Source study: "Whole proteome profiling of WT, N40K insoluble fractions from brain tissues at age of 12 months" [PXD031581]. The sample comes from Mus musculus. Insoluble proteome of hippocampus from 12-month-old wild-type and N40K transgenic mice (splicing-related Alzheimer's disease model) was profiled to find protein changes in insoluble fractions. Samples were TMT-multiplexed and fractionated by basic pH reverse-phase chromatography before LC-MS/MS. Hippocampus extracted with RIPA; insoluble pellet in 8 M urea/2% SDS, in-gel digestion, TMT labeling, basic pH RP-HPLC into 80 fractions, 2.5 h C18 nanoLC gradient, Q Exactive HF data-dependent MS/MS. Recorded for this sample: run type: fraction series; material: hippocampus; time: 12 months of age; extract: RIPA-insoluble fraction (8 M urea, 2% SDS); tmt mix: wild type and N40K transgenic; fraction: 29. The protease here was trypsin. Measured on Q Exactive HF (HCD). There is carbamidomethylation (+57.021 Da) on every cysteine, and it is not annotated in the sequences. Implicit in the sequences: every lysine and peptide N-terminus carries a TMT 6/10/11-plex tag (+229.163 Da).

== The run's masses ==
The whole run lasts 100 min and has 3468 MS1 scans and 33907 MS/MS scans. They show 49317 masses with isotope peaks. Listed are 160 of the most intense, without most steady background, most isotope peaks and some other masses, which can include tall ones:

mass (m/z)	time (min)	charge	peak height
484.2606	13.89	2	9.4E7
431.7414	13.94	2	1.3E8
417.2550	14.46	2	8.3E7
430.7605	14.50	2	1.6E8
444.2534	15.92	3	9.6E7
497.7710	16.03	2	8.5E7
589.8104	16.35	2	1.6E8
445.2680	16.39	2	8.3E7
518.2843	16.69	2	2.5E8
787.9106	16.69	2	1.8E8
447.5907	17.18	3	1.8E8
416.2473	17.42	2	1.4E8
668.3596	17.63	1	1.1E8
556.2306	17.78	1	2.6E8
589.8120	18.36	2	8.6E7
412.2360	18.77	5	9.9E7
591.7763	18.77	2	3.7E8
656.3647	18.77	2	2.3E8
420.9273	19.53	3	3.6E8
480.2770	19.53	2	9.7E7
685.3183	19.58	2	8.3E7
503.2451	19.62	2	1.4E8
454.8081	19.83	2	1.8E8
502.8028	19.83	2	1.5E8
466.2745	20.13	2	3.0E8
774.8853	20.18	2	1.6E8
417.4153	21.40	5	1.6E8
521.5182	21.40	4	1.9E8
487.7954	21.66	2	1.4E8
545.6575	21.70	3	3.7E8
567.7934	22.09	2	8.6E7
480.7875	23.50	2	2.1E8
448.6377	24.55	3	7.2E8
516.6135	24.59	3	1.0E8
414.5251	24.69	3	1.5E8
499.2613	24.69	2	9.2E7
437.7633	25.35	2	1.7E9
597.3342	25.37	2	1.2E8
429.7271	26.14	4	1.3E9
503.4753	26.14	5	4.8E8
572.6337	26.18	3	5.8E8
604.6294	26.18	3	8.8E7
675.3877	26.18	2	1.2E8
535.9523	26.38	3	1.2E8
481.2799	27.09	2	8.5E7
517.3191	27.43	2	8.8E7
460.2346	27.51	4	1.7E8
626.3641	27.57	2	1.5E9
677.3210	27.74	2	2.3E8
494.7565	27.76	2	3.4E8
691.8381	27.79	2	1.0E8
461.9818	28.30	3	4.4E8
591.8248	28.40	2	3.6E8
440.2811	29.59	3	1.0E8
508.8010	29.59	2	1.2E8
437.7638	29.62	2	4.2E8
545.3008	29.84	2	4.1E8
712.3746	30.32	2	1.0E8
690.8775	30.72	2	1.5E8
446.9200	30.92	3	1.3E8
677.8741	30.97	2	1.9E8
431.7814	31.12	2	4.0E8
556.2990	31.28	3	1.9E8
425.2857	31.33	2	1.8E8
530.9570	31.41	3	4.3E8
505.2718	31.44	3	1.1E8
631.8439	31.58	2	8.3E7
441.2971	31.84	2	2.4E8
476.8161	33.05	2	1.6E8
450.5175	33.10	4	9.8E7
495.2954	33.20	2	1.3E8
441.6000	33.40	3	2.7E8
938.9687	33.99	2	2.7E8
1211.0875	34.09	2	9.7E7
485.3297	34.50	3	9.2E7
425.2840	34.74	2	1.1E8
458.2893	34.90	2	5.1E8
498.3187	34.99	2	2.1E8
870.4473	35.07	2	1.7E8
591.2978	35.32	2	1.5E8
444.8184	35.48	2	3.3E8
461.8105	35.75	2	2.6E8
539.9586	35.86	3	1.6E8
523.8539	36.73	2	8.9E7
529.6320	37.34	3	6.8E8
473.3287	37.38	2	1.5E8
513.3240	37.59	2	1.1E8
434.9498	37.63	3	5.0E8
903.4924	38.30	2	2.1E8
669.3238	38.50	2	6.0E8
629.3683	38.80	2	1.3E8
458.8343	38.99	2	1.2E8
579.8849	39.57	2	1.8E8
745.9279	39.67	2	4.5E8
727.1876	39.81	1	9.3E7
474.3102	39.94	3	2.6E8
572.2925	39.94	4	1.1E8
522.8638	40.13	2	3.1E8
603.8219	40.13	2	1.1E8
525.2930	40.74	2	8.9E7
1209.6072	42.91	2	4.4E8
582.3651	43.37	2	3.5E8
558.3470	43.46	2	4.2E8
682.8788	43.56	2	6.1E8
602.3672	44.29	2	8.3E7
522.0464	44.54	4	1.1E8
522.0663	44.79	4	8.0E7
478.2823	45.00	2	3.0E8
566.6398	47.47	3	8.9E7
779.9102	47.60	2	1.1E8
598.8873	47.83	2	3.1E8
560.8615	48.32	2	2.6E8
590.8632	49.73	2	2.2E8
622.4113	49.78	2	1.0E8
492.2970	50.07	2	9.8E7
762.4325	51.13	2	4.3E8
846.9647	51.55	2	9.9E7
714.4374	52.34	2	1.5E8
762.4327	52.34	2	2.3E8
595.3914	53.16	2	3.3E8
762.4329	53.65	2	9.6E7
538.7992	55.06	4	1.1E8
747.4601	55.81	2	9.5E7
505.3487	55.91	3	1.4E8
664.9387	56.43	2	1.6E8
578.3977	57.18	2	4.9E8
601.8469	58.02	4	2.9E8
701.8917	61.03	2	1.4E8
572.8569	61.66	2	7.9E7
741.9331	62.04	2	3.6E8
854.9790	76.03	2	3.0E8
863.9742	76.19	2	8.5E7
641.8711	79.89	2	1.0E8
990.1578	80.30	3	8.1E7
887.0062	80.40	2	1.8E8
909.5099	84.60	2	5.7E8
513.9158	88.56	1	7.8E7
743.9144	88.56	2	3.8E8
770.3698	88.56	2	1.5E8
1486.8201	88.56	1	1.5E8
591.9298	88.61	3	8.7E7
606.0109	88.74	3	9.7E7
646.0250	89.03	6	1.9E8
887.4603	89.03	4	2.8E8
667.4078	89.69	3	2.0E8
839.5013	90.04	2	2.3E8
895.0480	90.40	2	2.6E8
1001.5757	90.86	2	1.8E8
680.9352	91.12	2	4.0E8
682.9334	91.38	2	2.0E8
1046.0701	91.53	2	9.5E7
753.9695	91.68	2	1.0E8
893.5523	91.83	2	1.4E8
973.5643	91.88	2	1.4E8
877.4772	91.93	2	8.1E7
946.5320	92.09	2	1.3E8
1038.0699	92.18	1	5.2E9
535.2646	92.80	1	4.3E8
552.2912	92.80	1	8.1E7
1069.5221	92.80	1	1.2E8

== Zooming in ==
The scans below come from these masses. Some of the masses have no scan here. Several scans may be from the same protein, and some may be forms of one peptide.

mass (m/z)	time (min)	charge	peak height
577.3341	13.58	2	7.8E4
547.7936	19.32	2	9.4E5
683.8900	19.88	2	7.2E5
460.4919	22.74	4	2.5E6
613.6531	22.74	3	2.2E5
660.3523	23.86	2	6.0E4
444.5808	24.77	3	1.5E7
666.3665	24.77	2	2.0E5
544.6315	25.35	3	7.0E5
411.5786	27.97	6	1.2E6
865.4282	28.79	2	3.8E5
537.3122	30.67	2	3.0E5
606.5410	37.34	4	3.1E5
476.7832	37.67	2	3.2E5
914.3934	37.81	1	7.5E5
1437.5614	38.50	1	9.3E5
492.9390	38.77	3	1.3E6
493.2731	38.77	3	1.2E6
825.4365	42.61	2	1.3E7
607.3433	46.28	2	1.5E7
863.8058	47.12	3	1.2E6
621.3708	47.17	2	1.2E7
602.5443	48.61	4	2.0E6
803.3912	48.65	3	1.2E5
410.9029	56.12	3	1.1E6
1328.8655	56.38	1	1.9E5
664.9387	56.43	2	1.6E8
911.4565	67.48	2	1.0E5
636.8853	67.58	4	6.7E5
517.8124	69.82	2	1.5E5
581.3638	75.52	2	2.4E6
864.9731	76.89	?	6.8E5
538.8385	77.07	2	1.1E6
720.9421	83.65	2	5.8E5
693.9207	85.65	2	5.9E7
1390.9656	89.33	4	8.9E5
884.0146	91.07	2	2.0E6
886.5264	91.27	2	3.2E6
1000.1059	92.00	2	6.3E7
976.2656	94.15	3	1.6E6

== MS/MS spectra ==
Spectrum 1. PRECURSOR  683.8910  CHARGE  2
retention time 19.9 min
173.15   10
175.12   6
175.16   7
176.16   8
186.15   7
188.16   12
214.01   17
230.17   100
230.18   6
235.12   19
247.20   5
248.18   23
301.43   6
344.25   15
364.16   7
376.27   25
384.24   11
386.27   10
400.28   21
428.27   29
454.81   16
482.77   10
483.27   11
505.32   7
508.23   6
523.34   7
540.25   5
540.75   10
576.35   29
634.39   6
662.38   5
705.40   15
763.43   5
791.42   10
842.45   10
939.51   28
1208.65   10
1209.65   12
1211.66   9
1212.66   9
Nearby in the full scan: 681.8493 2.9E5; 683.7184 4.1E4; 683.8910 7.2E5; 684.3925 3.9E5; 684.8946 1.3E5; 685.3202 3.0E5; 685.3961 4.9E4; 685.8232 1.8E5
Identified fragments: 376.27 (y1 +K), 505.32 (y2 +E), 576.35 (y3 +A), 705.40 (y4 +E), 842.45 (y5 +H), 939.51 (y6 +P), 428.27 (b2 +PT), 662.38 (b4 +PH), 791.42 (b5 +E), 400.28 (a2), 634.39 (a4), 763.43 (a5), 364.16 (PHE internal), 230.17 (cleaved tag)
Call: PTPHEAEK (confidence 99%)

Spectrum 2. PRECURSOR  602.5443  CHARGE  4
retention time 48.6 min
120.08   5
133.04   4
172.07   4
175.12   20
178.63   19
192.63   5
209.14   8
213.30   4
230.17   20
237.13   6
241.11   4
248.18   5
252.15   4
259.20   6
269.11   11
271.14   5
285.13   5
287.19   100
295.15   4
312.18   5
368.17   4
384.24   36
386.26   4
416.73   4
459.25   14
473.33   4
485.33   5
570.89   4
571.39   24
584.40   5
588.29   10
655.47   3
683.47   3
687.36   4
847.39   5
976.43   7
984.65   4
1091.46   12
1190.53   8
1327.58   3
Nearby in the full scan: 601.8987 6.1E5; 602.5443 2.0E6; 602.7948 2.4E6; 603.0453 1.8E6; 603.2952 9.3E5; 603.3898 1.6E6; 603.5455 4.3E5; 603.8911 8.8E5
Identified fragments: 175.12 (y1 +R), 312.18 (y2 +H), 459.25 (y3 +F), 588.29 (y4 +E), 687.36 (y5 +V), 847.39 (y6 +C), 976.43 (y7 +E), 1091.46 (y8 +D), 1190.53 (y9 +V), 1327.58 (y10 +H), 287.19 (b1 +G), 384.24 (b2 +P), 295.15 (y2-NH3), 259.20 (a1), 172.07 (NG internal), 209.14 (HV-CO internal), 237.13 (HV internal), 241.11 (MH-CO internal), 269.11 (MH internal), 271.14 (NGV internal), 285.13 (FH internal), 368.17 (VMH internal), 120.08 (immonium F), 133.04 (immonium C(cam)), 230.17 (cleaved tag)
Call: GPPPTNGVMHVDECVEFHR (confidence 99%)

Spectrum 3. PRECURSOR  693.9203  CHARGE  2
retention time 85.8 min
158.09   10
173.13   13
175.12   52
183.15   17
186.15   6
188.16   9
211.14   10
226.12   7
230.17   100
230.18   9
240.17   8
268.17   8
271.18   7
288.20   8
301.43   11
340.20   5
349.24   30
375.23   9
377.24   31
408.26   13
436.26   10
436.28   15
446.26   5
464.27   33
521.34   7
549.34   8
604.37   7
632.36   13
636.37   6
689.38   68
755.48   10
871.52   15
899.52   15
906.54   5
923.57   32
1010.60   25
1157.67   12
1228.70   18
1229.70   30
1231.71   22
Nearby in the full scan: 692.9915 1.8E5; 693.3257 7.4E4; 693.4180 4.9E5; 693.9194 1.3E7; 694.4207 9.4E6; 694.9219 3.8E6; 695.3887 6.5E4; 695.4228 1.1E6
Identified fragments: 175.12 (y1 +R), 288.20 (y2 +I), 375.23 (y3 +S), 755.48 (y7), 923.57 (y9 +PA), 1010.60 (y10 +S), 377.24 (b1 +F), 464.27 (b2 +S), 632.36 (b4 +PA), 689.38 (b5 +G), 899.52 (b7 +PI), 158.09 (y1-NH3), 271.18 (y2-NH3), 906.54 (y9-NH3), 446.26 (b2-H2O), 349.24 (a1), 436.28 (a2), 604.37 (a4), 871.52 (a7), 183.15 (PI-CO internal), 211.14 (PI internal), 226.12 (PAG internal), 268.17 (GPI internal), 436.26 (PAGPI internal), 549.34 (PAGPIL internal), 230.17 (cleaved tag)
Call: FSPAGPILSIR (confidence 99%)

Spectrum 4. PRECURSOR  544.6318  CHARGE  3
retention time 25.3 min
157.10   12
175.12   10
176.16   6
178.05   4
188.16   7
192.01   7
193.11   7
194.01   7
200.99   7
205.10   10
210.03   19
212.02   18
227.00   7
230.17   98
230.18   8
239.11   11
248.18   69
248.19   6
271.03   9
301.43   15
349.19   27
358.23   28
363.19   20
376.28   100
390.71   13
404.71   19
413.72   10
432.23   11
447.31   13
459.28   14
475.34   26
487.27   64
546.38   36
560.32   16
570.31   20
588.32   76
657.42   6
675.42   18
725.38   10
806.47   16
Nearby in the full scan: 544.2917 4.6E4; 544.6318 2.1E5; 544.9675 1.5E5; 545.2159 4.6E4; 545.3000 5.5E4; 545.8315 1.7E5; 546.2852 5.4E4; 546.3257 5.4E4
Identified fragments: 376.28 (y1 +K), 475.34 (y2 +V), 546.38 (y3 +A), 675.42 (y4 +E), 806.47 (y5 +M), 358.23 (b1 +Q), 487.27 (b2 +E), 588.32 (b3 +T), 725.38 (b4 +H), 363.19 (b4++), 413.72 (b5++ +T), 657.42 (y4-H2O), 570.31 (b3-H2O), 404.71 (b5-H2O++), 459.28 (a2), 560.32 (a3), 239.11 (TH internal), 230.17 (cleaved tag)
Call: QETHTMEAVK (confidence 99%)

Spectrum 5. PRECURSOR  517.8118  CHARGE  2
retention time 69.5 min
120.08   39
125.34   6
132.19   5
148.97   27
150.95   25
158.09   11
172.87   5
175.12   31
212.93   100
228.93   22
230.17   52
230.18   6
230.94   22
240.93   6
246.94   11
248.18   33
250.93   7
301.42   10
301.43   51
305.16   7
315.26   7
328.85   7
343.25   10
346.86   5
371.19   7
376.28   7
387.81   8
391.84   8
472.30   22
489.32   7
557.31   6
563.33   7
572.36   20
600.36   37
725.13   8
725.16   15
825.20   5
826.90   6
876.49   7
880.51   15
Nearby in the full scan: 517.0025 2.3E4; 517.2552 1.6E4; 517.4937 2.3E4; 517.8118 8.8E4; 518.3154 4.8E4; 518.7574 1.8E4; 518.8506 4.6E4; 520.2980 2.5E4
Identified fragments: none
Call: not identified

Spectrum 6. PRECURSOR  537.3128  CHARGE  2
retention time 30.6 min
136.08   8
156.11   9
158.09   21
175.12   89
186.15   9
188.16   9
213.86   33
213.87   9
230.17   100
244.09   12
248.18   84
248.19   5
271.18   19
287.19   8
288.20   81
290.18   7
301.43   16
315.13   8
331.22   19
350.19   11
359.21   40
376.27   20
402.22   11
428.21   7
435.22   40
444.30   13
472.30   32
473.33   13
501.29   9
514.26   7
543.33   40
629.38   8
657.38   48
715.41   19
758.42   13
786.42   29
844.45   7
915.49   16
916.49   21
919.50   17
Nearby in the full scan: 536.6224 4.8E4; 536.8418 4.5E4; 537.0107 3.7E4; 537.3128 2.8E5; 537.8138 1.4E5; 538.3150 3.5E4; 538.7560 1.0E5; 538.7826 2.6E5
Identified fragments: 175.12 (y1 +R), 288.20 (y2 +I), 715.41 (y6), 359.21 (b1 +E), 472.30 (b2 +L), 543.33 (b3 +A), 657.38 (b4 +N), 786.42 (b5 +E), 158.09 (y1-NH3), 271.18 (y2-NH3), 514.26 (y4-NH3), 331.22 (a1), 444.30 (a2), 629.38 (a4), 758.42 (a5), 244.09 (NE internal), 315.13 (ANE internal), 428.21 (LANE internal), 230.17 (cleaved tag)
Call: ELANEIR (confidence 90%); else ELANELR (confidence 10%)
Mass alone cannot separate the I and L versions.

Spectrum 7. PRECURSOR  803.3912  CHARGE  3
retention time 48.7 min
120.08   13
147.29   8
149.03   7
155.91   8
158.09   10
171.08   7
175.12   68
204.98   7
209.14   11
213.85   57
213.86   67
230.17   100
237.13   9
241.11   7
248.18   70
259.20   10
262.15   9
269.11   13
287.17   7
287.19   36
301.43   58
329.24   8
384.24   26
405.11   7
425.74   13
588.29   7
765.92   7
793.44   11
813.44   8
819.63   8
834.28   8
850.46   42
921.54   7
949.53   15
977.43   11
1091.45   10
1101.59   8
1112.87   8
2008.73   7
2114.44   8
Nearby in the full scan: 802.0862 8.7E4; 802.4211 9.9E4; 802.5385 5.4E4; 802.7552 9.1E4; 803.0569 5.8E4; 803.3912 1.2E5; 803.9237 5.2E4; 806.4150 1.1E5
Identified fragments: 175.12 (y1 +R), 588.29 (y4 +EFH), 1091.45 (y8), 287.19 (b1 +G), 384.24 (b2 +P), 793.44 (b6), 850.46 (b7 +G), 949.53 (b8 +V), 158.09 (y1-NH3), 259.20 (a1), 921.54 (a8), 405.11 (DEC internal), 120.08 (immonium F), 230.17 (cleaved tag)
Call: GPPPTNGVMHVDECVEFHR at M+1 (confidence 90%)

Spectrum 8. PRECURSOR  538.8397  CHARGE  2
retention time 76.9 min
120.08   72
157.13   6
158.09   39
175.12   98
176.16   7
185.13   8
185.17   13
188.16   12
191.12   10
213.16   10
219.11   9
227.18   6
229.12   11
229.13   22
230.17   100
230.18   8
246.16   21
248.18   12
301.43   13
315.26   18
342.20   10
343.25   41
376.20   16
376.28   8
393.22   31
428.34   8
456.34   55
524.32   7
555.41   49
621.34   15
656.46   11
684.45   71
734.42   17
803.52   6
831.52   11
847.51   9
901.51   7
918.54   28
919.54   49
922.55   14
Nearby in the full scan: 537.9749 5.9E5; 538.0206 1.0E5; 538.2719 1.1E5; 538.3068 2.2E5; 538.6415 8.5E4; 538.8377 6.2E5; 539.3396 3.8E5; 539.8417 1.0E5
Identified fragments: 175.12 (y1 +R), 246.16 (y2 +A), 393.22 (y3 +F), 621.34 (y5 +VE), 734.42 (y6 +L), 343.25 (b1 +L), 456.34 (b2 +L), 555.41 (b3 +V), 684.45 (b4 +E), 831.52 (b5 +F), 158.09 (y1-NH3), 229.13 (y2-NH3), 376.20 (y3-NH3), 315.26 (a1), 428.34 (a2), 656.46 (a4), 803.52 (a5), 185.17 (LV-CO internal), 191.12 (FA-CO internal), 213.16 (LV internal), 219.11 (FA internal), 229.12 (VE internal), 342.20 (LVE internal), 120.08 (immonium F), 230.17 (cleaved tag)
Call: LLVEFAR (confidence 99%)

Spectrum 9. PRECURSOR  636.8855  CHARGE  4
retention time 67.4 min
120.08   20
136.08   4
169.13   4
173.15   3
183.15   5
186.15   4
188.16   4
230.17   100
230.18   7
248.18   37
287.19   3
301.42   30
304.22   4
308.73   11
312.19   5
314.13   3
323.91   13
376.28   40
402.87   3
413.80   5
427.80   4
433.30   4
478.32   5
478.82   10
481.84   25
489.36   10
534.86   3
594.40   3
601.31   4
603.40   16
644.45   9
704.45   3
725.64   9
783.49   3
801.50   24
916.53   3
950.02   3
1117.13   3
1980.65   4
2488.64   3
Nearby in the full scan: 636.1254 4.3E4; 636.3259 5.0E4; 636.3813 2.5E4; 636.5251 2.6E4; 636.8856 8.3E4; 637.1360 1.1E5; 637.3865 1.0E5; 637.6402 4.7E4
Identified fragments: 376.28 (y1 +K), 489.36 (y2 +I), 603.40 (y3 +N), 704.45 (y4 +T), 801.50 (y5 +P), 916.53 (y6 +D), 287.19 (b1 +G), 644.45 (b2 +K), 427.80 (b4++ +PI), 478.32 (b5++ +T), 534.86 (b6++ +I), 783.49 (y5-H2O), 312.19 (PIT internal), 314.13 (DPT internal), 120.08 (immonium F), 230.17 (cleaved tag)
Call: GKPITIFQERDPTNIK (confidence 99%)

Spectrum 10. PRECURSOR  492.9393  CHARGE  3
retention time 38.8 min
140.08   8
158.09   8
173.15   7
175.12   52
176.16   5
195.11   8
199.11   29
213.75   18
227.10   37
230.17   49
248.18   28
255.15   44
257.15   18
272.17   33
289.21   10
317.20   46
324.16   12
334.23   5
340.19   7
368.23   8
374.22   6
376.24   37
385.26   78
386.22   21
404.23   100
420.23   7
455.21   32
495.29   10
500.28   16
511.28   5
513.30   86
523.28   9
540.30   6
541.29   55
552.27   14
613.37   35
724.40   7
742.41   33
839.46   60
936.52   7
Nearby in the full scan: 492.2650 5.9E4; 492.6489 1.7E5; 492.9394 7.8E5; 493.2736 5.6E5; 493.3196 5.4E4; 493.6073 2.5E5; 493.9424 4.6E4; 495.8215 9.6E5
Identified fragments: 175.12 (y1 +R), 272.17 (y2 +P), 385.26 (y3 +L), 500.28 (y4 +D), 613.37 (y5 +L), 742.41 (y6 +E), 839.46 (y7 +P), 420.23 (y7++), 936.52 (y8 +P), 317.20 (b1 +S), 404.23 (b2 +S), 541.29 (b3 +H), 158.09 (y1-NH3), 255.15 (y2-NH3), 368.23 (y3-NH3), 724.40 (y6-H2O), 386.22 (b2-H2O), 523.28 (b3-H2O), 289.21 (a1), 376.24 (a2), 513.30 (a3), 195.11 (PP internal), 199.11 (PE-CO internal), 227.10 (PE internal), 324.16 (PPE internal), 340.19 (PEL internal), 455.21 (PELD internal), 552.27 (PPELD internal), 230.17 (cleaved tag)
Call: SSHPPELDLPR (confidence 99%)

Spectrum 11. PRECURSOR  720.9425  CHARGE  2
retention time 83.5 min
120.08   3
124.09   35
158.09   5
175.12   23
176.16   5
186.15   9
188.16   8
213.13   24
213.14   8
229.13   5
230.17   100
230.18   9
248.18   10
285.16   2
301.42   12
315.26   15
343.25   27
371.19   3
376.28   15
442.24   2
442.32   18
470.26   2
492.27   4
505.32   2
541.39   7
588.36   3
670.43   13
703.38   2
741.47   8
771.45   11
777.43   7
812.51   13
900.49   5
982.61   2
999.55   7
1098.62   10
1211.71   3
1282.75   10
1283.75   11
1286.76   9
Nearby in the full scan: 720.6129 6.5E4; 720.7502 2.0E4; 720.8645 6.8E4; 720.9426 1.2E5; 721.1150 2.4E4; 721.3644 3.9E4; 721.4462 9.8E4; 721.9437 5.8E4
Identified fragments: 175.12 (y1 +R), 771.45 (y8), 900.49 (y9 +E), 999.55 (y10 +V), 1098.62 (y11 +V), 343.25 (b1 +L), 442.32 (b2 +V), 541.39 (b3 +V), 670.43 (b4 +E), 741.47 (b5 +A), 812.51 (b6 +A), 982.61 (b8 +LG), 158.09 (y1-NH3), 229.13 (y2-NH3), 442.24 (y4-NH3), 315.26 (a1), 285.16 (LGN internal), 371.19 (VEAA internal), 230.17 (cleaved tag)
Call: LVVEAALGNVAR (confidence 99%)

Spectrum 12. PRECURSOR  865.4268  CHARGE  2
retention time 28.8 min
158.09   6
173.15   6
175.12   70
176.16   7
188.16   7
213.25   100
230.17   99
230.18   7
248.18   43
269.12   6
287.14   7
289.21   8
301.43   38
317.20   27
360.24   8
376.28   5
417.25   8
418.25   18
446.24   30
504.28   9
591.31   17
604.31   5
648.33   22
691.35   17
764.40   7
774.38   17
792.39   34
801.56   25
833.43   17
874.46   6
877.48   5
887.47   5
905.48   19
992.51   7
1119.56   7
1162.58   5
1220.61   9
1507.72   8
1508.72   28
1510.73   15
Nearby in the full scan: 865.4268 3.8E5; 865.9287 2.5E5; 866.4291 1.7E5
Identified fragments: 175.12 (y1 +R), 417.25 (y3 +LE), 504.28 (y4 +S), 591.31 (y5 +S), 317.20 (b1 +S), 446.24 (b2 +E), 604.31 (b4 +TG), 691.35 (b5 +S), 792.39 (b6 +T), 905.48 (b7 +I), 992.51 (b8 +S), 158.09 (y1-NH3), 287.14 (y2-NH3), 874.46 (y8-CH4SO), 1119.56 (y11-CH4SO), 1220.61 (y12-CH4SO), 774.38 (b6-H2O), 887.47 (b7-H2O), 1162.58 (b10-CH4SO), 289.21 (a1), 418.25 (a2), 764.40 (a6), 877.48 (a7), 833.43 (precursor-CH4SO++), 230.17 (cleaved tag)
Call: SETGSTISM(ox)SSLER (confidence 99%)

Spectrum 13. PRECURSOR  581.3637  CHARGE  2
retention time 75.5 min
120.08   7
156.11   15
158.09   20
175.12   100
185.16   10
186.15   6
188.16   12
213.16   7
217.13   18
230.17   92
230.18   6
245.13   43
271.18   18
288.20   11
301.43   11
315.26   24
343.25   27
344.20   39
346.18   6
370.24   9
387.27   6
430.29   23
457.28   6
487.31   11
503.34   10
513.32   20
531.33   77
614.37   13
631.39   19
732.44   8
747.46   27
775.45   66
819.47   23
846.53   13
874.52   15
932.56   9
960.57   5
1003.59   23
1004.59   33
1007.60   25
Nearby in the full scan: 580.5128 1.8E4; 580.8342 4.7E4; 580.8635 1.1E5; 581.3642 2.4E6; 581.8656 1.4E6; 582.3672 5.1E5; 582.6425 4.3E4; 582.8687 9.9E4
Identified fragments: 175.12 (y1 +R), 288.20 (y2 +I), 387.27 (y3 +V), 631.39 (y5 +PF), 732.44 (y6 +T), 819.47 (y7 +S), 343.25 (b1 +L), 430.29 (b2 +S), 531.33 (b3 +T), 775.45 (b5 +PF), 874.52 (b6 +V), 158.09 (y1-NH3), 271.18 (y2-NH3), 370.24 (y3-NH3), 614.37 (y5-NH3), 513.32 (b3-H2O), 315.26 (a1), 503.34 (a3), 747.46 (a5), 846.53 (a6), 185.16 (VI-CO internal), 213.16 (VI internal), 217.13 (PF-CO internal), 245.13 (PF internal), 344.20 (PFV internal), 346.18 (TPF internal), 457.28 (PFVI internal), 120.08 (immonium F), 230.17 (cleaved tag)
Call: LSTPFVIR (confidence 99%)

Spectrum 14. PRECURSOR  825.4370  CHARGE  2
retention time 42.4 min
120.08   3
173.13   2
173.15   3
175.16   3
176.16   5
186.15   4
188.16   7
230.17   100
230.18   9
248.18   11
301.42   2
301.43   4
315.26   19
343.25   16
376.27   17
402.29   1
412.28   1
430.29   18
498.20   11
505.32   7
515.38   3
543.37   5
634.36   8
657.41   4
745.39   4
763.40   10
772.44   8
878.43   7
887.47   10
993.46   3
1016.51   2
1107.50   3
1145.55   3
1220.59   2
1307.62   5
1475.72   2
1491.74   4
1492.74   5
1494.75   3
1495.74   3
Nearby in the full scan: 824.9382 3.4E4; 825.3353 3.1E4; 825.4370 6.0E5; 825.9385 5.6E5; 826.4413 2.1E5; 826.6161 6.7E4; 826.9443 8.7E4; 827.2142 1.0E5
Identified fragments: 376.27 (y1 +K), 505.32 (y2 +E), 634.36 (y3 +E), 763.40 (y4 +E), 878.43 (y5 +D), 993.46 (y6 +D), 1107.50 (y7 +N), 1220.59 (y8 +L), 1307.62 (y9 +S), 343.25 (b1 +I), 430.29 (b2 +S), 543.37 (b3 +L), 657.41 (b4 +N), 772.44 (b5 +D), 887.47 (b6 +D), 1016.51 (b7 +E), 1145.55 (b8 +E), 745.39 (y4-H2O), 412.28 (b2-H2O), 315.26 (a1), 402.29 (a2), 515.38 (a3), 230.17 (cleaved tag)
Call: ISLNDDEEEK (confidence 99%)

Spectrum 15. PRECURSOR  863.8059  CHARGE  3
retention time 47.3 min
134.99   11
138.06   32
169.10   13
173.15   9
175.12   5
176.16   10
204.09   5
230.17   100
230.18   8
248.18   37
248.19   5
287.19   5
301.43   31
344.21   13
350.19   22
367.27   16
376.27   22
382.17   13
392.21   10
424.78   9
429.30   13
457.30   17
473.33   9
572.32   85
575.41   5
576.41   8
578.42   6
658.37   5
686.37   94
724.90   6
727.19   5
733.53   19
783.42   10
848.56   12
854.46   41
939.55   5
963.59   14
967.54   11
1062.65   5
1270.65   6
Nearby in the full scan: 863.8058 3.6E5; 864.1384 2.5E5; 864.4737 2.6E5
Identified fragments: 376.27 (y1 +K), 733.53 (y2 +K), 367.27 (y2++), 848.56 (y3 +D), 424.78 (y3++), 963.59 (y4 +D), 1062.65 (y5 +V), 287.19 (b1 +G), 344.21 (b2 +G), 457.30 (b3 +I), 572.32 (b4 +D), 686.37 (b5 +N), 783.42 (b6 +P), 854.46 (b7 +A), 967.54 (b8 +I), 1270.65 (b11 +TSD), 429.30 (a3), 658.37 (a5), 939.55 (a8), 169.10 (PA internal), 230.17 (cleaved tag)
Call: GGIDNPAITSDQEVDDKK (confidence 99%)

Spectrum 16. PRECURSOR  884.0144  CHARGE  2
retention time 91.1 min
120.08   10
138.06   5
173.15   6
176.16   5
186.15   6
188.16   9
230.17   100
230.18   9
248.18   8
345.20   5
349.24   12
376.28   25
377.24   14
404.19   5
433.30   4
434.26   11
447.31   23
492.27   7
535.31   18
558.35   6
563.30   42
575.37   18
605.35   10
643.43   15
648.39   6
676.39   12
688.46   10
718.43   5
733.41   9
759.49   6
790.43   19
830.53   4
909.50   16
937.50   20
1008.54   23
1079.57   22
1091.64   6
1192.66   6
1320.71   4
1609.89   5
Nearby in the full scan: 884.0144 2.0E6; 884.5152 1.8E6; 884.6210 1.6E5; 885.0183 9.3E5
Identified fragments: 376.28 (y1 +K), 447.31 (y2 +A), 575.37 (y3 +Q), 688.46 (y4 +I), 759.49 (y5 +A), 830.53 (y6 +A), 1091.64 (y9 +GGF), 377.24 (b1 +F), 434.26 (b2 +G), 563.30 (b3 +E), 676.39 (b4 +L), 733.41 (b5 +G), 790.43 (b6 +G), 937.50 (b7 +F), 1008.54 (b8 +A), 1079.57 (b9 +A), 1192.66 (b10 +I), 1320.71 (b11 +Q), 558.35 (y3-NH3), 349.24 (a1), 535.31 (a3), 648.39 (a4), 909.50 (a7), 120.08 (immonium F), 230.17 (cleaved tag)
Call: FGELGGFAAIQAK (confidence 99%)

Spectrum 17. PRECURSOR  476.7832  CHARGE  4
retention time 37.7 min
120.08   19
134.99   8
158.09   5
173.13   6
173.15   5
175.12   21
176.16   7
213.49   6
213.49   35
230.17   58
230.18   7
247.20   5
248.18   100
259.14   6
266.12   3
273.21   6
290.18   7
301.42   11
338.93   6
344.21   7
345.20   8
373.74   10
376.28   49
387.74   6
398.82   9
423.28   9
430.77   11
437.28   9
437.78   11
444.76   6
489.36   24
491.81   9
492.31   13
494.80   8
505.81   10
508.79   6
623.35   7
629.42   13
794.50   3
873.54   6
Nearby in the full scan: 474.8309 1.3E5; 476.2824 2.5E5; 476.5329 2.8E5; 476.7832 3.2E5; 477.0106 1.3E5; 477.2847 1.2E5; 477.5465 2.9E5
Identified fragments: none
Call: unidentified

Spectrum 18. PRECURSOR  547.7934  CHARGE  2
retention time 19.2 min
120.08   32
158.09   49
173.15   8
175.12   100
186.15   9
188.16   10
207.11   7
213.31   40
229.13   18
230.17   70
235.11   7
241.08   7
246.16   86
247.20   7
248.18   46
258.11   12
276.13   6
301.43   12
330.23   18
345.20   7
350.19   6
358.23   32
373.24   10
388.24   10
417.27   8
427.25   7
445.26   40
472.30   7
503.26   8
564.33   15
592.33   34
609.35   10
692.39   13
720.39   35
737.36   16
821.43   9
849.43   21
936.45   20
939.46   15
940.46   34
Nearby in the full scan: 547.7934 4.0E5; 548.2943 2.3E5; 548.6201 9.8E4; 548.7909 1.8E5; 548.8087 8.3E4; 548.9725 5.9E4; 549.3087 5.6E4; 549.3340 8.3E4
Identified fragments: 175.12 (y1 +R), 246.16 (y2 +A), 503.26 (y4 +QE), 737.36 (y6 +SF), 358.23 (b1 +Q), 445.26 (b2 +S), 592.33 (b3 +F), 720.39 (b4 +Q), 849.43 (b5 +E), 158.09 (y1-NH3), 229.13 (y2-NH3), 427.25 (b2-H2O), 330.23 (a1), 417.27 (a2), 564.33 (a3), 692.39 (a4), 821.43 (a5), 207.11 (SF-CO internal), 235.11 (SF internal), 258.11 (QE internal), 276.13 (FQ internal), 120.08 (immonium F), 230.17 (cleaved tag)
Call: QSFQEAR (confidence 99%)

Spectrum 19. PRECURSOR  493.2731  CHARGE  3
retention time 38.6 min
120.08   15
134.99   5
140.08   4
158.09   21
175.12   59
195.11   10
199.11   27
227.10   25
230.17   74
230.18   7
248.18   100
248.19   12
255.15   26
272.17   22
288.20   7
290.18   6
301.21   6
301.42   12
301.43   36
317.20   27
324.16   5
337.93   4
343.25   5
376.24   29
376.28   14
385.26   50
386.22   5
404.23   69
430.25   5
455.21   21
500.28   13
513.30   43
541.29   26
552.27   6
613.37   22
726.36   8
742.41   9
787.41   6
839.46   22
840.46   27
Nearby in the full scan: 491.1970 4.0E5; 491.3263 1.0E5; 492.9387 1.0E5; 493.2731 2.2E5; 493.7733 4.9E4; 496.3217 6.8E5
Identified fragments: 175.12 (y1 +R), 272.17 (y2 +P), 385.26 (y3 +L), 500.28 (y4 +D), 613.37 (y5 +L), 742.41 (y6 +E), 839.46 (y7 +P), 317.20 (b1 +S), 404.23 (b2 +S), 541.29 (b3 +H), 158.09 (y1-NH3), 255.15 (y2-NH3), 386.22 (b2-H2O), 376.24 (a2), 513.30 (a3), 195.11 (PP internal), 199.11 (PE-CO internal), 227.10 (PE internal), 324.16 (PPE internal), 455.21 (PELD internal), 552.27 (PPELD internal), 230.17 (cleaved tag), 840.46 (y7 iso1)
Call: SSHPPELDLPR at M+1 (confidence 99%)

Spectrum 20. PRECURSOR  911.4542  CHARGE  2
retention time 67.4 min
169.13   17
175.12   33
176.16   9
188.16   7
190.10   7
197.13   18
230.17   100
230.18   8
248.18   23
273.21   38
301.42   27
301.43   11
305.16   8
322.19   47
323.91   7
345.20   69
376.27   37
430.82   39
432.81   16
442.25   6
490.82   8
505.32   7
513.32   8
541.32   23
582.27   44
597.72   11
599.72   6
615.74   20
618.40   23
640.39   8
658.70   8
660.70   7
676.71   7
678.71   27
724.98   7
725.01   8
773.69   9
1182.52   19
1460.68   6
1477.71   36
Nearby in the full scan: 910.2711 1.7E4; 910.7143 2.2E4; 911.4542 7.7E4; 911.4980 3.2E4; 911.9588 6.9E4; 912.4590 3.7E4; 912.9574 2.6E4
Identified fragments: 175.12 (y1 +R), 322.19 (y2 +F), 582.27 (y4 +ME), 1182.52 (y10), 1477.71 (y13 +PVV), 345.20 (b1 +D), 442.25 (b2 +P), 541.32 (b3 +V), 640.39 (b4 +V), 305.16 (y2-NH3), 1460.68 (y13-NH3), 513.32 (a3), 230.17 (cleaved tag)
Call: DPVVSNGNLDMEFR (confidence 99%)

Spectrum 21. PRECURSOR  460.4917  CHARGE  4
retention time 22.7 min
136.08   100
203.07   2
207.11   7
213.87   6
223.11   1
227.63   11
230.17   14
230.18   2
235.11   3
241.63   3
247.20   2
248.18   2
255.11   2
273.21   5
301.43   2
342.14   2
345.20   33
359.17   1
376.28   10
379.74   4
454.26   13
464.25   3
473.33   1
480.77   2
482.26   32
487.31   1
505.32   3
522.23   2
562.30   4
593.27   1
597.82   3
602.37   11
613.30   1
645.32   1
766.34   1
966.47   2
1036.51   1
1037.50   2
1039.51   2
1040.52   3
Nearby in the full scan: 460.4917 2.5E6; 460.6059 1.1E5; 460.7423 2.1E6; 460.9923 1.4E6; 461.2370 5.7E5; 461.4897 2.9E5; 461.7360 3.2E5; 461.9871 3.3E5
Identified fragments: 376.28 (y1 +K), 505.32 (y2 +E), 602.37 (y3 +P), 379.74 (y4++ +R), 480.77 (y6++ +SD), 562.30 (y7++ +Y), 597.82 (y8++ +A), 345.20 (b1 +D), 482.26 (b2 +H), 241.63 (b2++), 645.32 (b3 +Y), 487.31 (y2-H2O), 464.25 (b2-H2O), 454.26 (a2), 203.07 (SD internal), 207.11 (YA-CO internal), 235.11 (YA internal), 359.17 (SDR internal), 522.23 (YSDR internal), 136.08 (immonium Y), 230.17 (cleaved tag)
Call: DHYAYSDRPEK (confidence 99%)

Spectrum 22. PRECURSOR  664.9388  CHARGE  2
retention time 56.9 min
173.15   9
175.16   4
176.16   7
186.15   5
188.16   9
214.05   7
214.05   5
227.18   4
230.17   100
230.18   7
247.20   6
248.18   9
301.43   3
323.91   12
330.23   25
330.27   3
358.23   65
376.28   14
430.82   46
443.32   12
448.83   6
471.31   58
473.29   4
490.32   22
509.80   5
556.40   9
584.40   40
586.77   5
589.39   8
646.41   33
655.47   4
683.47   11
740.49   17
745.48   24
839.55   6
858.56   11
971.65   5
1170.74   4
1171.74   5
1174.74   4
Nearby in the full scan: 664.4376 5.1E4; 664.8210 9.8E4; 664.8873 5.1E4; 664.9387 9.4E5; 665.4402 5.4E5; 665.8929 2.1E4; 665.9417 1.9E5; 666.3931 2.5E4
Identified fragments: 376.28 (y1 +K), 490.32 (y2 +N), 589.39 (y3 +V), 646.41 (y4 +G), 745.48 (y5 +V), 858.56 (y6 +I), 971.65 (y7 +L), 358.23 (b1 +Q), 471.31 (b2 +L), 584.40 (b3 +I), 683.47 (b4 +V), 740.49 (b5 +G), 839.55 (b6 +V), 473.29 (y2-NH3), 330.23 (a1), 443.32 (a2), 556.40 (a3), 655.47 (a4), 227.18 (LI internal), 230.17 (cleaved tag)
Call: QLIVGVNK (confidence 90%); else QILVGVNK (confidence 10%)
Mass alone cannot separate the I and L versions.

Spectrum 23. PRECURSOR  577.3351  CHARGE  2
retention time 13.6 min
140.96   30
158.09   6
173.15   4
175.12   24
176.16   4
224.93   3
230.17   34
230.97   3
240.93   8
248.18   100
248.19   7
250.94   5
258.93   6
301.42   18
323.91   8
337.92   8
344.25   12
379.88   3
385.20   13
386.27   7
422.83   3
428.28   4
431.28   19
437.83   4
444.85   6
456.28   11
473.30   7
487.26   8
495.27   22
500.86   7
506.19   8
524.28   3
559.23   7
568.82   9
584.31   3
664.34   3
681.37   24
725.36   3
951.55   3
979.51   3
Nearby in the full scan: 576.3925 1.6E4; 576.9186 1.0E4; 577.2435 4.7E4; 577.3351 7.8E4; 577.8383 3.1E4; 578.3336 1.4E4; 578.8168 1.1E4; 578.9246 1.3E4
Identified fragments: 175.12 (y1 +R), 487.26 (y5), 584.31 (y6 +P), 681.37 (y7 +P), 473.30 (b2 +SR), 158.09 (y1-NH3), 664.34 (y7-NH3), 456.28 (b2-NH3), 568.82 (precursor-NH3++), 230.17 (cleaved tag)
Call: SRPPPAGSR (confidence 99%)

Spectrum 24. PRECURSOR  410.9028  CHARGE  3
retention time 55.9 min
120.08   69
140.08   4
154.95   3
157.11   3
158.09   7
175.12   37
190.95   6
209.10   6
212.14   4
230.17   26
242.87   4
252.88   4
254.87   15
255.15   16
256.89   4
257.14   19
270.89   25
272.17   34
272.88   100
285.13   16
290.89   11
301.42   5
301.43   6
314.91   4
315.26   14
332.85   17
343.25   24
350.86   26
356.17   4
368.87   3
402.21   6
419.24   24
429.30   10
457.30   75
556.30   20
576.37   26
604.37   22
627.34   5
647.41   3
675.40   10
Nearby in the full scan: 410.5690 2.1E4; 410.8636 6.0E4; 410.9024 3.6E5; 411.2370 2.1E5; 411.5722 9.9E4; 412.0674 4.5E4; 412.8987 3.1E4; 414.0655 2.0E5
Identified fragments: 175.12 (y1 +R), 272.17 (y2 +P), 419.24 (y3 +F), 556.30 (y4 +H), 627.34 (y5 +A), 343.25 (b1 +I), 457.30 (b2 +N), 604.37 (b3 +F), 675.40 (b4 +A), 157.11 (y1-H2O), 158.09 (y1-NH3), 255.15 (y2-NH3), 402.21 (y3-NH3), 315.26 (a1), 429.30 (a2), 576.37 (a3), 647.41 (a4), 209.10 (AH internal), 257.14 (HF-CO internal), 285.13 (HF internal), 356.17 (FAH internal), 120.08 (immonium F), 230.17 (cleaved tag)
Call: INFAHFPR (confidence 99%)

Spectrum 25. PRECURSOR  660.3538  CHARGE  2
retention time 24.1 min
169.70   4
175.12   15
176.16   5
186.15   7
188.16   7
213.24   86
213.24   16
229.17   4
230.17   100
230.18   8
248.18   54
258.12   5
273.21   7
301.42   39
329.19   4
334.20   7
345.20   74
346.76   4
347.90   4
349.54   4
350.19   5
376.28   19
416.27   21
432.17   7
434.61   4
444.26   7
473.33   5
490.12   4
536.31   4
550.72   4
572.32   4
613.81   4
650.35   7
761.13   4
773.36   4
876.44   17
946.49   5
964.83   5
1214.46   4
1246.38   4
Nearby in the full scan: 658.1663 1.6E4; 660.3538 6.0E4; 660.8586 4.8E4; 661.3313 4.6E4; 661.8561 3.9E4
Identified fragments: 376.28 (y1 +K), 536.31 (y2 +C), 650.35 (y3 +N), 876.44 (y5 +PE), 345.20 (b1 +D), 444.26 (b2 +V), 416.27 (a2), 230.17 (cleaved tag)
Call: DVPENCK (confidence 80%)

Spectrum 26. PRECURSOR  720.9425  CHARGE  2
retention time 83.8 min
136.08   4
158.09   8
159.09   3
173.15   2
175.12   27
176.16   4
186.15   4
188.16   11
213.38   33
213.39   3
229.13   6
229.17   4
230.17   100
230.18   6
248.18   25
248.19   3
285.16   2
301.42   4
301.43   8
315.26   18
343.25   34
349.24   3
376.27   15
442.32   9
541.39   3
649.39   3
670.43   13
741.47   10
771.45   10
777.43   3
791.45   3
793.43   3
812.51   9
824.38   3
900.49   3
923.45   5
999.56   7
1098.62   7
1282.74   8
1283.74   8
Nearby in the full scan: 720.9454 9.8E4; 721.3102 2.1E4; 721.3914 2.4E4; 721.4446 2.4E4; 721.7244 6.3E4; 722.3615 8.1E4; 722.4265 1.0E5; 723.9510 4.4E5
Same precursor as scan 11 and at about the same time. The peaks in common include that scan's b4, b5, b6, y1, y8, y9, y10 and y11.
Identified fragments: 175.12 (y1 +R), 771.45 (y8), 900.49 (y9 +E), 999.56 (y10 +V), 1098.62 (y11 +V), 343.25 (b1 +L), 442.32 (b2 +V), 541.39 (b3 +V), 670.43 (b4 +E), 741.47 (b5 +A), 812.51 (b6 +A), 158.09 (y1-NH3), 229.13 (y2-NH3), 315.26 (a1), 285.16 (LGN internal), 230.17 (cleaved tag)
Call: LVVEAALGNVAR (confidence 99%)

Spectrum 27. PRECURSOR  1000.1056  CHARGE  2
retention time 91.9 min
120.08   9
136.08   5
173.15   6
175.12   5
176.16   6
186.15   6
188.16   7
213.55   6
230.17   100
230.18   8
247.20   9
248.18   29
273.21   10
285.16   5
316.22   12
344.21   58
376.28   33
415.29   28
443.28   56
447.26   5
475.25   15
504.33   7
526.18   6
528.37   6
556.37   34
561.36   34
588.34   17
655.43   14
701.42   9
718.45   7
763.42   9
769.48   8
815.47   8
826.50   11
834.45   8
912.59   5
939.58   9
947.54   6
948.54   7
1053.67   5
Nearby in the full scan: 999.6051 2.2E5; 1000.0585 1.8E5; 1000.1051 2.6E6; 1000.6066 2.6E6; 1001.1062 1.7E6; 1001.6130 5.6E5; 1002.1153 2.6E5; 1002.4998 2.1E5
Identified fragments: 376.28 (y1 +K), 504.33 (y2 +Q), 561.36 (y3 +G), 763.42 (y5 +SD), 834.45 (y6 +A), 947.54 (y7 +L), 344.21 (b1 +N), 443.28 (b2 +V), 556.37 (b3 +I), 655.43 (b4 +V), 769.48 (b5 +N), 826.50 (b6 +G), 939.58 (b7 +L), 316.22 (a1), 415.29 (a2), 528.37 (a3), 285.16 (NGL internal), 230.17 (cleaved tag), 948.54 (y7 iso1)
Call: NVIVNGLILASDGQK (confidence 99%)

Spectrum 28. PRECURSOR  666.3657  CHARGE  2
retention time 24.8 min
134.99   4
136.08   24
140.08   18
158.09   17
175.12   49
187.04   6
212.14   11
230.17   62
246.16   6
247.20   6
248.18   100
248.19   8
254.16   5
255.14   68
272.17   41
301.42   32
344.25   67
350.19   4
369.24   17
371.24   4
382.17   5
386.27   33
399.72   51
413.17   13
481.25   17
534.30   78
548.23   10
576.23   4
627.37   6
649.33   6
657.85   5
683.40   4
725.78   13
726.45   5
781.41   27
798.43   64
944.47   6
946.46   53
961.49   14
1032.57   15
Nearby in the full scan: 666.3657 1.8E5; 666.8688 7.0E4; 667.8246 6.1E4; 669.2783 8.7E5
Identified fragments: 175.12 (y1 +R), 272.17 (y2 +P), 371.24 (y3 +V), 534.30 (y4 +Y), 649.33 (y5 +D), 946.46 (y8 +PAE), 386.27 (b1 +R), 683.40 (b4 +PAE), 798.43 (b5 +D), 399.72 (b5++), 961.49 (b6 +Y), 481.25 (b6++), 158.09 (y1-NH3), 254.16 (y2-H2O), 255.14 (y2-NH3), 781.41 (b5-NH3), 944.47 (b6-NH3), 657.85 (precursor-NH3++), 413.17 (PAED internal), 576.23 (PAEDY internal), 136.08 (immonium Y), 230.17 (cleaved tag)
Call: RPAEDYVPR (confidence 99%)

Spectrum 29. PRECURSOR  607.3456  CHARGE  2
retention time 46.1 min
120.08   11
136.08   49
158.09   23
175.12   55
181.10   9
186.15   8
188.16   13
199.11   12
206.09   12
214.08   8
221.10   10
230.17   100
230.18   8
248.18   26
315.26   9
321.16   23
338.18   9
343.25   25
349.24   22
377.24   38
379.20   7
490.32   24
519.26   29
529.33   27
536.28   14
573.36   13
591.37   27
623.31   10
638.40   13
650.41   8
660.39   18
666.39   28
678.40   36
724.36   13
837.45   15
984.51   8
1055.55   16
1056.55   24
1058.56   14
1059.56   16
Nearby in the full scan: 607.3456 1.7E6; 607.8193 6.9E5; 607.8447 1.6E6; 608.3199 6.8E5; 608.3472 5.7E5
Identified fragments: 175.12 (y1 +R), 338.18 (y2 +Y), 536.28 (y4 +PT), 623.31 (y5 +S), 724.36 (y6 +T), 837.45 (y7 +L), 377.24 (b1 +F), 490.32 (b2 +L), 591.37 (b3 +T), 678.40 (b4 +S), 158.09 (y1-NH3), 321.16 (y2-NH3), 519.26 (y4-NH3), 573.36 (b3-H2O), 660.39 (b4-H2O), 349.24 (a1), 650.41 (a4), 181.10 (PT-H2O internal), 199.11 (PT internal), 120.08 (immonium F), 136.08 (immonium Y), 230.17 (cleaved tag)
Call: FLTSPTYR (confidence 99%)

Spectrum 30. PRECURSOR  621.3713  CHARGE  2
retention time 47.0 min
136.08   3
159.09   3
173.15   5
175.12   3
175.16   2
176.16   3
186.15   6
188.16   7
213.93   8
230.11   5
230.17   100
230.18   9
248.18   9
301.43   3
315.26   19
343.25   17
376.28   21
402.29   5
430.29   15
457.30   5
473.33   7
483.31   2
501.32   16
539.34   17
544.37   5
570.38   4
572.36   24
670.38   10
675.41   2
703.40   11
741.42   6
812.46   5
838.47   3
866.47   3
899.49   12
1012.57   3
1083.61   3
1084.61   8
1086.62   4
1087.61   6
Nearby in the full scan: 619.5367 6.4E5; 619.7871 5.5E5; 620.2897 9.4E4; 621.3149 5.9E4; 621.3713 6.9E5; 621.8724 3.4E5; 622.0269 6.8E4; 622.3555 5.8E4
Identified fragments: 376.28 (y1 +K), 539.34 (y2 +Y), 670.38 (y3 +M), 741.42 (y4 +A), 812.46 (y5 +A), 899.49 (y6 +S), 343.25 (b1 +I), 430.29 (b2 +S), 501.32 (b3 +A), 572.36 (b4 +A), 703.40 (b5 +M), 866.47 (b6 +Y), 483.31 (b3-H2O), 315.26 (a1), 402.29 (a2), 473.33 (a3), 544.37 (a4), 675.41 (a5), 838.47 (a6), 230.11 (SAA internal), 136.08 (immonium Y), 230.17 (cleaved tag)
Call: ISAAMYK (confidence 99%)

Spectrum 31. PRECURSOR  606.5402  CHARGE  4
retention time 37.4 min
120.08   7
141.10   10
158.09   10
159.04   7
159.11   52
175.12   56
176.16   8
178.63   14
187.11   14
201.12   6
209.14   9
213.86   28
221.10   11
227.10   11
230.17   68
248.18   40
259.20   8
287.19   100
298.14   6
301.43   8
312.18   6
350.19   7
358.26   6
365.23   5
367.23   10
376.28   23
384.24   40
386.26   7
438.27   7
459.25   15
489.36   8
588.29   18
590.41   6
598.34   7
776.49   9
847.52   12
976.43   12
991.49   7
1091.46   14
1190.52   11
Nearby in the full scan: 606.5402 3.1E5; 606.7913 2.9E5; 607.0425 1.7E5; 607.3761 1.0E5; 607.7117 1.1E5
Against scan 2, the neutral mass is about 15.98 Da heavier. Shared peaks include that scan's b2, y1, y2, y3, y4, y7, y8 and y9.
Identified fragments: 175.12 (y1 +R), 312.18 (y2 +H), 459.25 (y3 +F), 588.29 (y4 +E), 976.43 (y7 +ECV), 1091.46 (y8 +D), 1190.52 (y9 +V), 287.19 (b1 +G), 384.24 (b2 +P), 158.09 (y1-NH3), 259.20 (a1), 120.08 (immonium F), 230.17 (cleaved tag)
Call: GPPPTNGVM(ox)HVDECVEFHR (confidence 99%)

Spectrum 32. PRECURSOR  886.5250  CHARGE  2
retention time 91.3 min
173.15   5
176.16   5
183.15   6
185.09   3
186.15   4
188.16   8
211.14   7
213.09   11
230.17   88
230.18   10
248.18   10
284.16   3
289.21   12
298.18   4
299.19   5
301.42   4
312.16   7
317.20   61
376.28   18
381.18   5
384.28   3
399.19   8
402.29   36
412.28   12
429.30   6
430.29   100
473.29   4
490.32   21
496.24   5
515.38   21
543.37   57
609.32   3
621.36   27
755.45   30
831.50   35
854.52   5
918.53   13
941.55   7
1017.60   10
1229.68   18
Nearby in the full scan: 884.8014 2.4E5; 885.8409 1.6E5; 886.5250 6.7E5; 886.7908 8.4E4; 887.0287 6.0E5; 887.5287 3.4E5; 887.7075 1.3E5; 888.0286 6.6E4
Identified fragments: 376.28 (y1 +K), 490.32 (y2 +N), 621.36 (y3 +M), 831.50 (y5 +PI), 918.53 (y6 +S), 1017.60 (y7 +V), 1229.68 (y9 +PD), 317.20 (b1 +S), 430.29 (b2 +L), 543.37 (b3 +L), 755.45 (b5 +PD), 854.52 (b6 +V), 941.55 (b7 +S), 473.29 (y2-NH3), 412.28 (b2-H2O), 289.21 (a1), 402.29 (a2), 515.38 (a3), 183.15 (LP-CO internal), 185.09 (SP internal), 211.14 (LP internal), 213.09 (PD internal), 284.16 (VSP internal), 298.18 (SPI internal), 312.16 (PDV internal), 399.19 (PDVS internal), 496.24 (PDVSP internal), 609.32 (PDVSPI internal), 230.17 (cleaved tag)
Call: SLLPDVSPIMNK (confidence 99%)

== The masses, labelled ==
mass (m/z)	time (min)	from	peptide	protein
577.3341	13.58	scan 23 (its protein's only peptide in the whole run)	SRPPPAGSR	Ccdc177 (rests on one peptide)
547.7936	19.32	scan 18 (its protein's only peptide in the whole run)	QSFQEAR	Ndel1 (rests on one peptide)
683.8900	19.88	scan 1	PTPHEAEK	Rgs19
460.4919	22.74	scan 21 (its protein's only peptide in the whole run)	DHYAYSDRPEK	Sec16a (rests on one peptide)
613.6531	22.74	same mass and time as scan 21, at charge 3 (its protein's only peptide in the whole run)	DHYAYSDRPEK	Sec16a (rests on one peptide)
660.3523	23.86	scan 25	DVPENCK (uncertain)	Usp24, if the peptide is right
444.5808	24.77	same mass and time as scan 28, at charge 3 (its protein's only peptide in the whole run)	RPAEDYVPR	Tceal5 (or a close relative) (rests on one peptide)
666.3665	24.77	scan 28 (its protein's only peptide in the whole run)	RPAEDYVPR	Tceal5 (or a close relative) (rests on one peptide)
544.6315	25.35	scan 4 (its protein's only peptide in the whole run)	QETHTMEAVK	Fars2 (rests on one peptide)
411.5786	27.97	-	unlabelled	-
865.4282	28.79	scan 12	SETGSTISM(ox)SSLER	Adgrb3
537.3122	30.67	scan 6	ELANEIR	Arhgap5 (or a close relative)
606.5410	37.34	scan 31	GPPPTNGVM(ox)HVDECVEFHR	Cyfip2
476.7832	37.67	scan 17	unlabelled	-
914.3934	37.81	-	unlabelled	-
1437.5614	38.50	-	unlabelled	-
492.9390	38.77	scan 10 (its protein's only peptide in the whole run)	SSHPPELDLPR	Frs3 (rests on one peptide)
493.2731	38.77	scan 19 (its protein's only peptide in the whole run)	SSHPPELDLPR at M+1	Frs3 (rests on one peptide)
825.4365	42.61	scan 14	ISLNDDEEEK	Adgrb3
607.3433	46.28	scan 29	FLTSPTYR	Rgs19
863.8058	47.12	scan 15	GGIDNPAITSDQEVDDKK	Arhgap5
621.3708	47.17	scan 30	ISAAMYK	Cyfip2
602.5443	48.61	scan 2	GPPPTNGVMHVDECVEFHR	Cyfip2
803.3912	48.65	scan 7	GPPPTNGVMHVDECVEFHR at M+1	Cyfip2
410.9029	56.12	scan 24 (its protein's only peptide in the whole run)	INFAHFPR	Lrrtm4 (rests on one peptide)
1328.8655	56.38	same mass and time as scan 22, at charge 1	QLIVGVNK	Eef1a1 (or a close relative)
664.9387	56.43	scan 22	QLIVGVNK	Eef1a1 (or a close relative)
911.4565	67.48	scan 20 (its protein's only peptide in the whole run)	DPVVSNGNLDMEFR	Pltp (rests on one peptide)
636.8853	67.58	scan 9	GKPITIFQERDPTNIK	Gapdh
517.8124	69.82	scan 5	unlabelled	-
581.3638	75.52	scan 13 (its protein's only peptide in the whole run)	LSTPFVIR	Gucy1a2 (rests on one peptide)
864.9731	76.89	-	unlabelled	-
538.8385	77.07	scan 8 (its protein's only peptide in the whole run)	LLVEFAR	Ddx54 (rests on one peptide)
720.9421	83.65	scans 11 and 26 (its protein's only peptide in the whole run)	LVVEAALGNVAR	Mib2 (rests on one peptide)
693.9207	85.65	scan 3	FSPAGPILSIR	Pabpc1
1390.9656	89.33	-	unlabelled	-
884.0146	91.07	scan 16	FGELGGFAAIQAK	Usp24
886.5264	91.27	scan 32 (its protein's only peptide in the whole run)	SLLPDVSPIMNK	St8sia3 (rests on one peptide)
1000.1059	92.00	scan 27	NVIVNGLILASDGQK	Iars1
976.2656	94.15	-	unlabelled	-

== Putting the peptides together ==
- Scans 1 and 29: 2 peptides of Regulator of G-protein signaling 19 (Rgs19, Q9CX84). These scans cover residues 2-9 and 196-203 of its 216 residues.
- Scans 2, 7, 30 and 31: 2 peptides of Cytoplasmic FMR1-interacting protein 2 (Cyfip2, Q5SQX6). These scans cover residues 771-777 and 1110-1128 of its 1253 residues.
- Scans 6 and 15: 2 peptides of Rho GTPase-activating protein 5 (Arhgap5, P97393). These scans cover residues 609-615 and 1210-1227 of its 1503 residues. 1 of the peptides could also come from a close relative.
- Scans 12 and 14: 2 peptides of Adhesion G protein-coupled receptor B3 (Adgrb3, Q80ZF8). These scans cover residues 1219-1228 and 1401-1414 of its 1522 residues.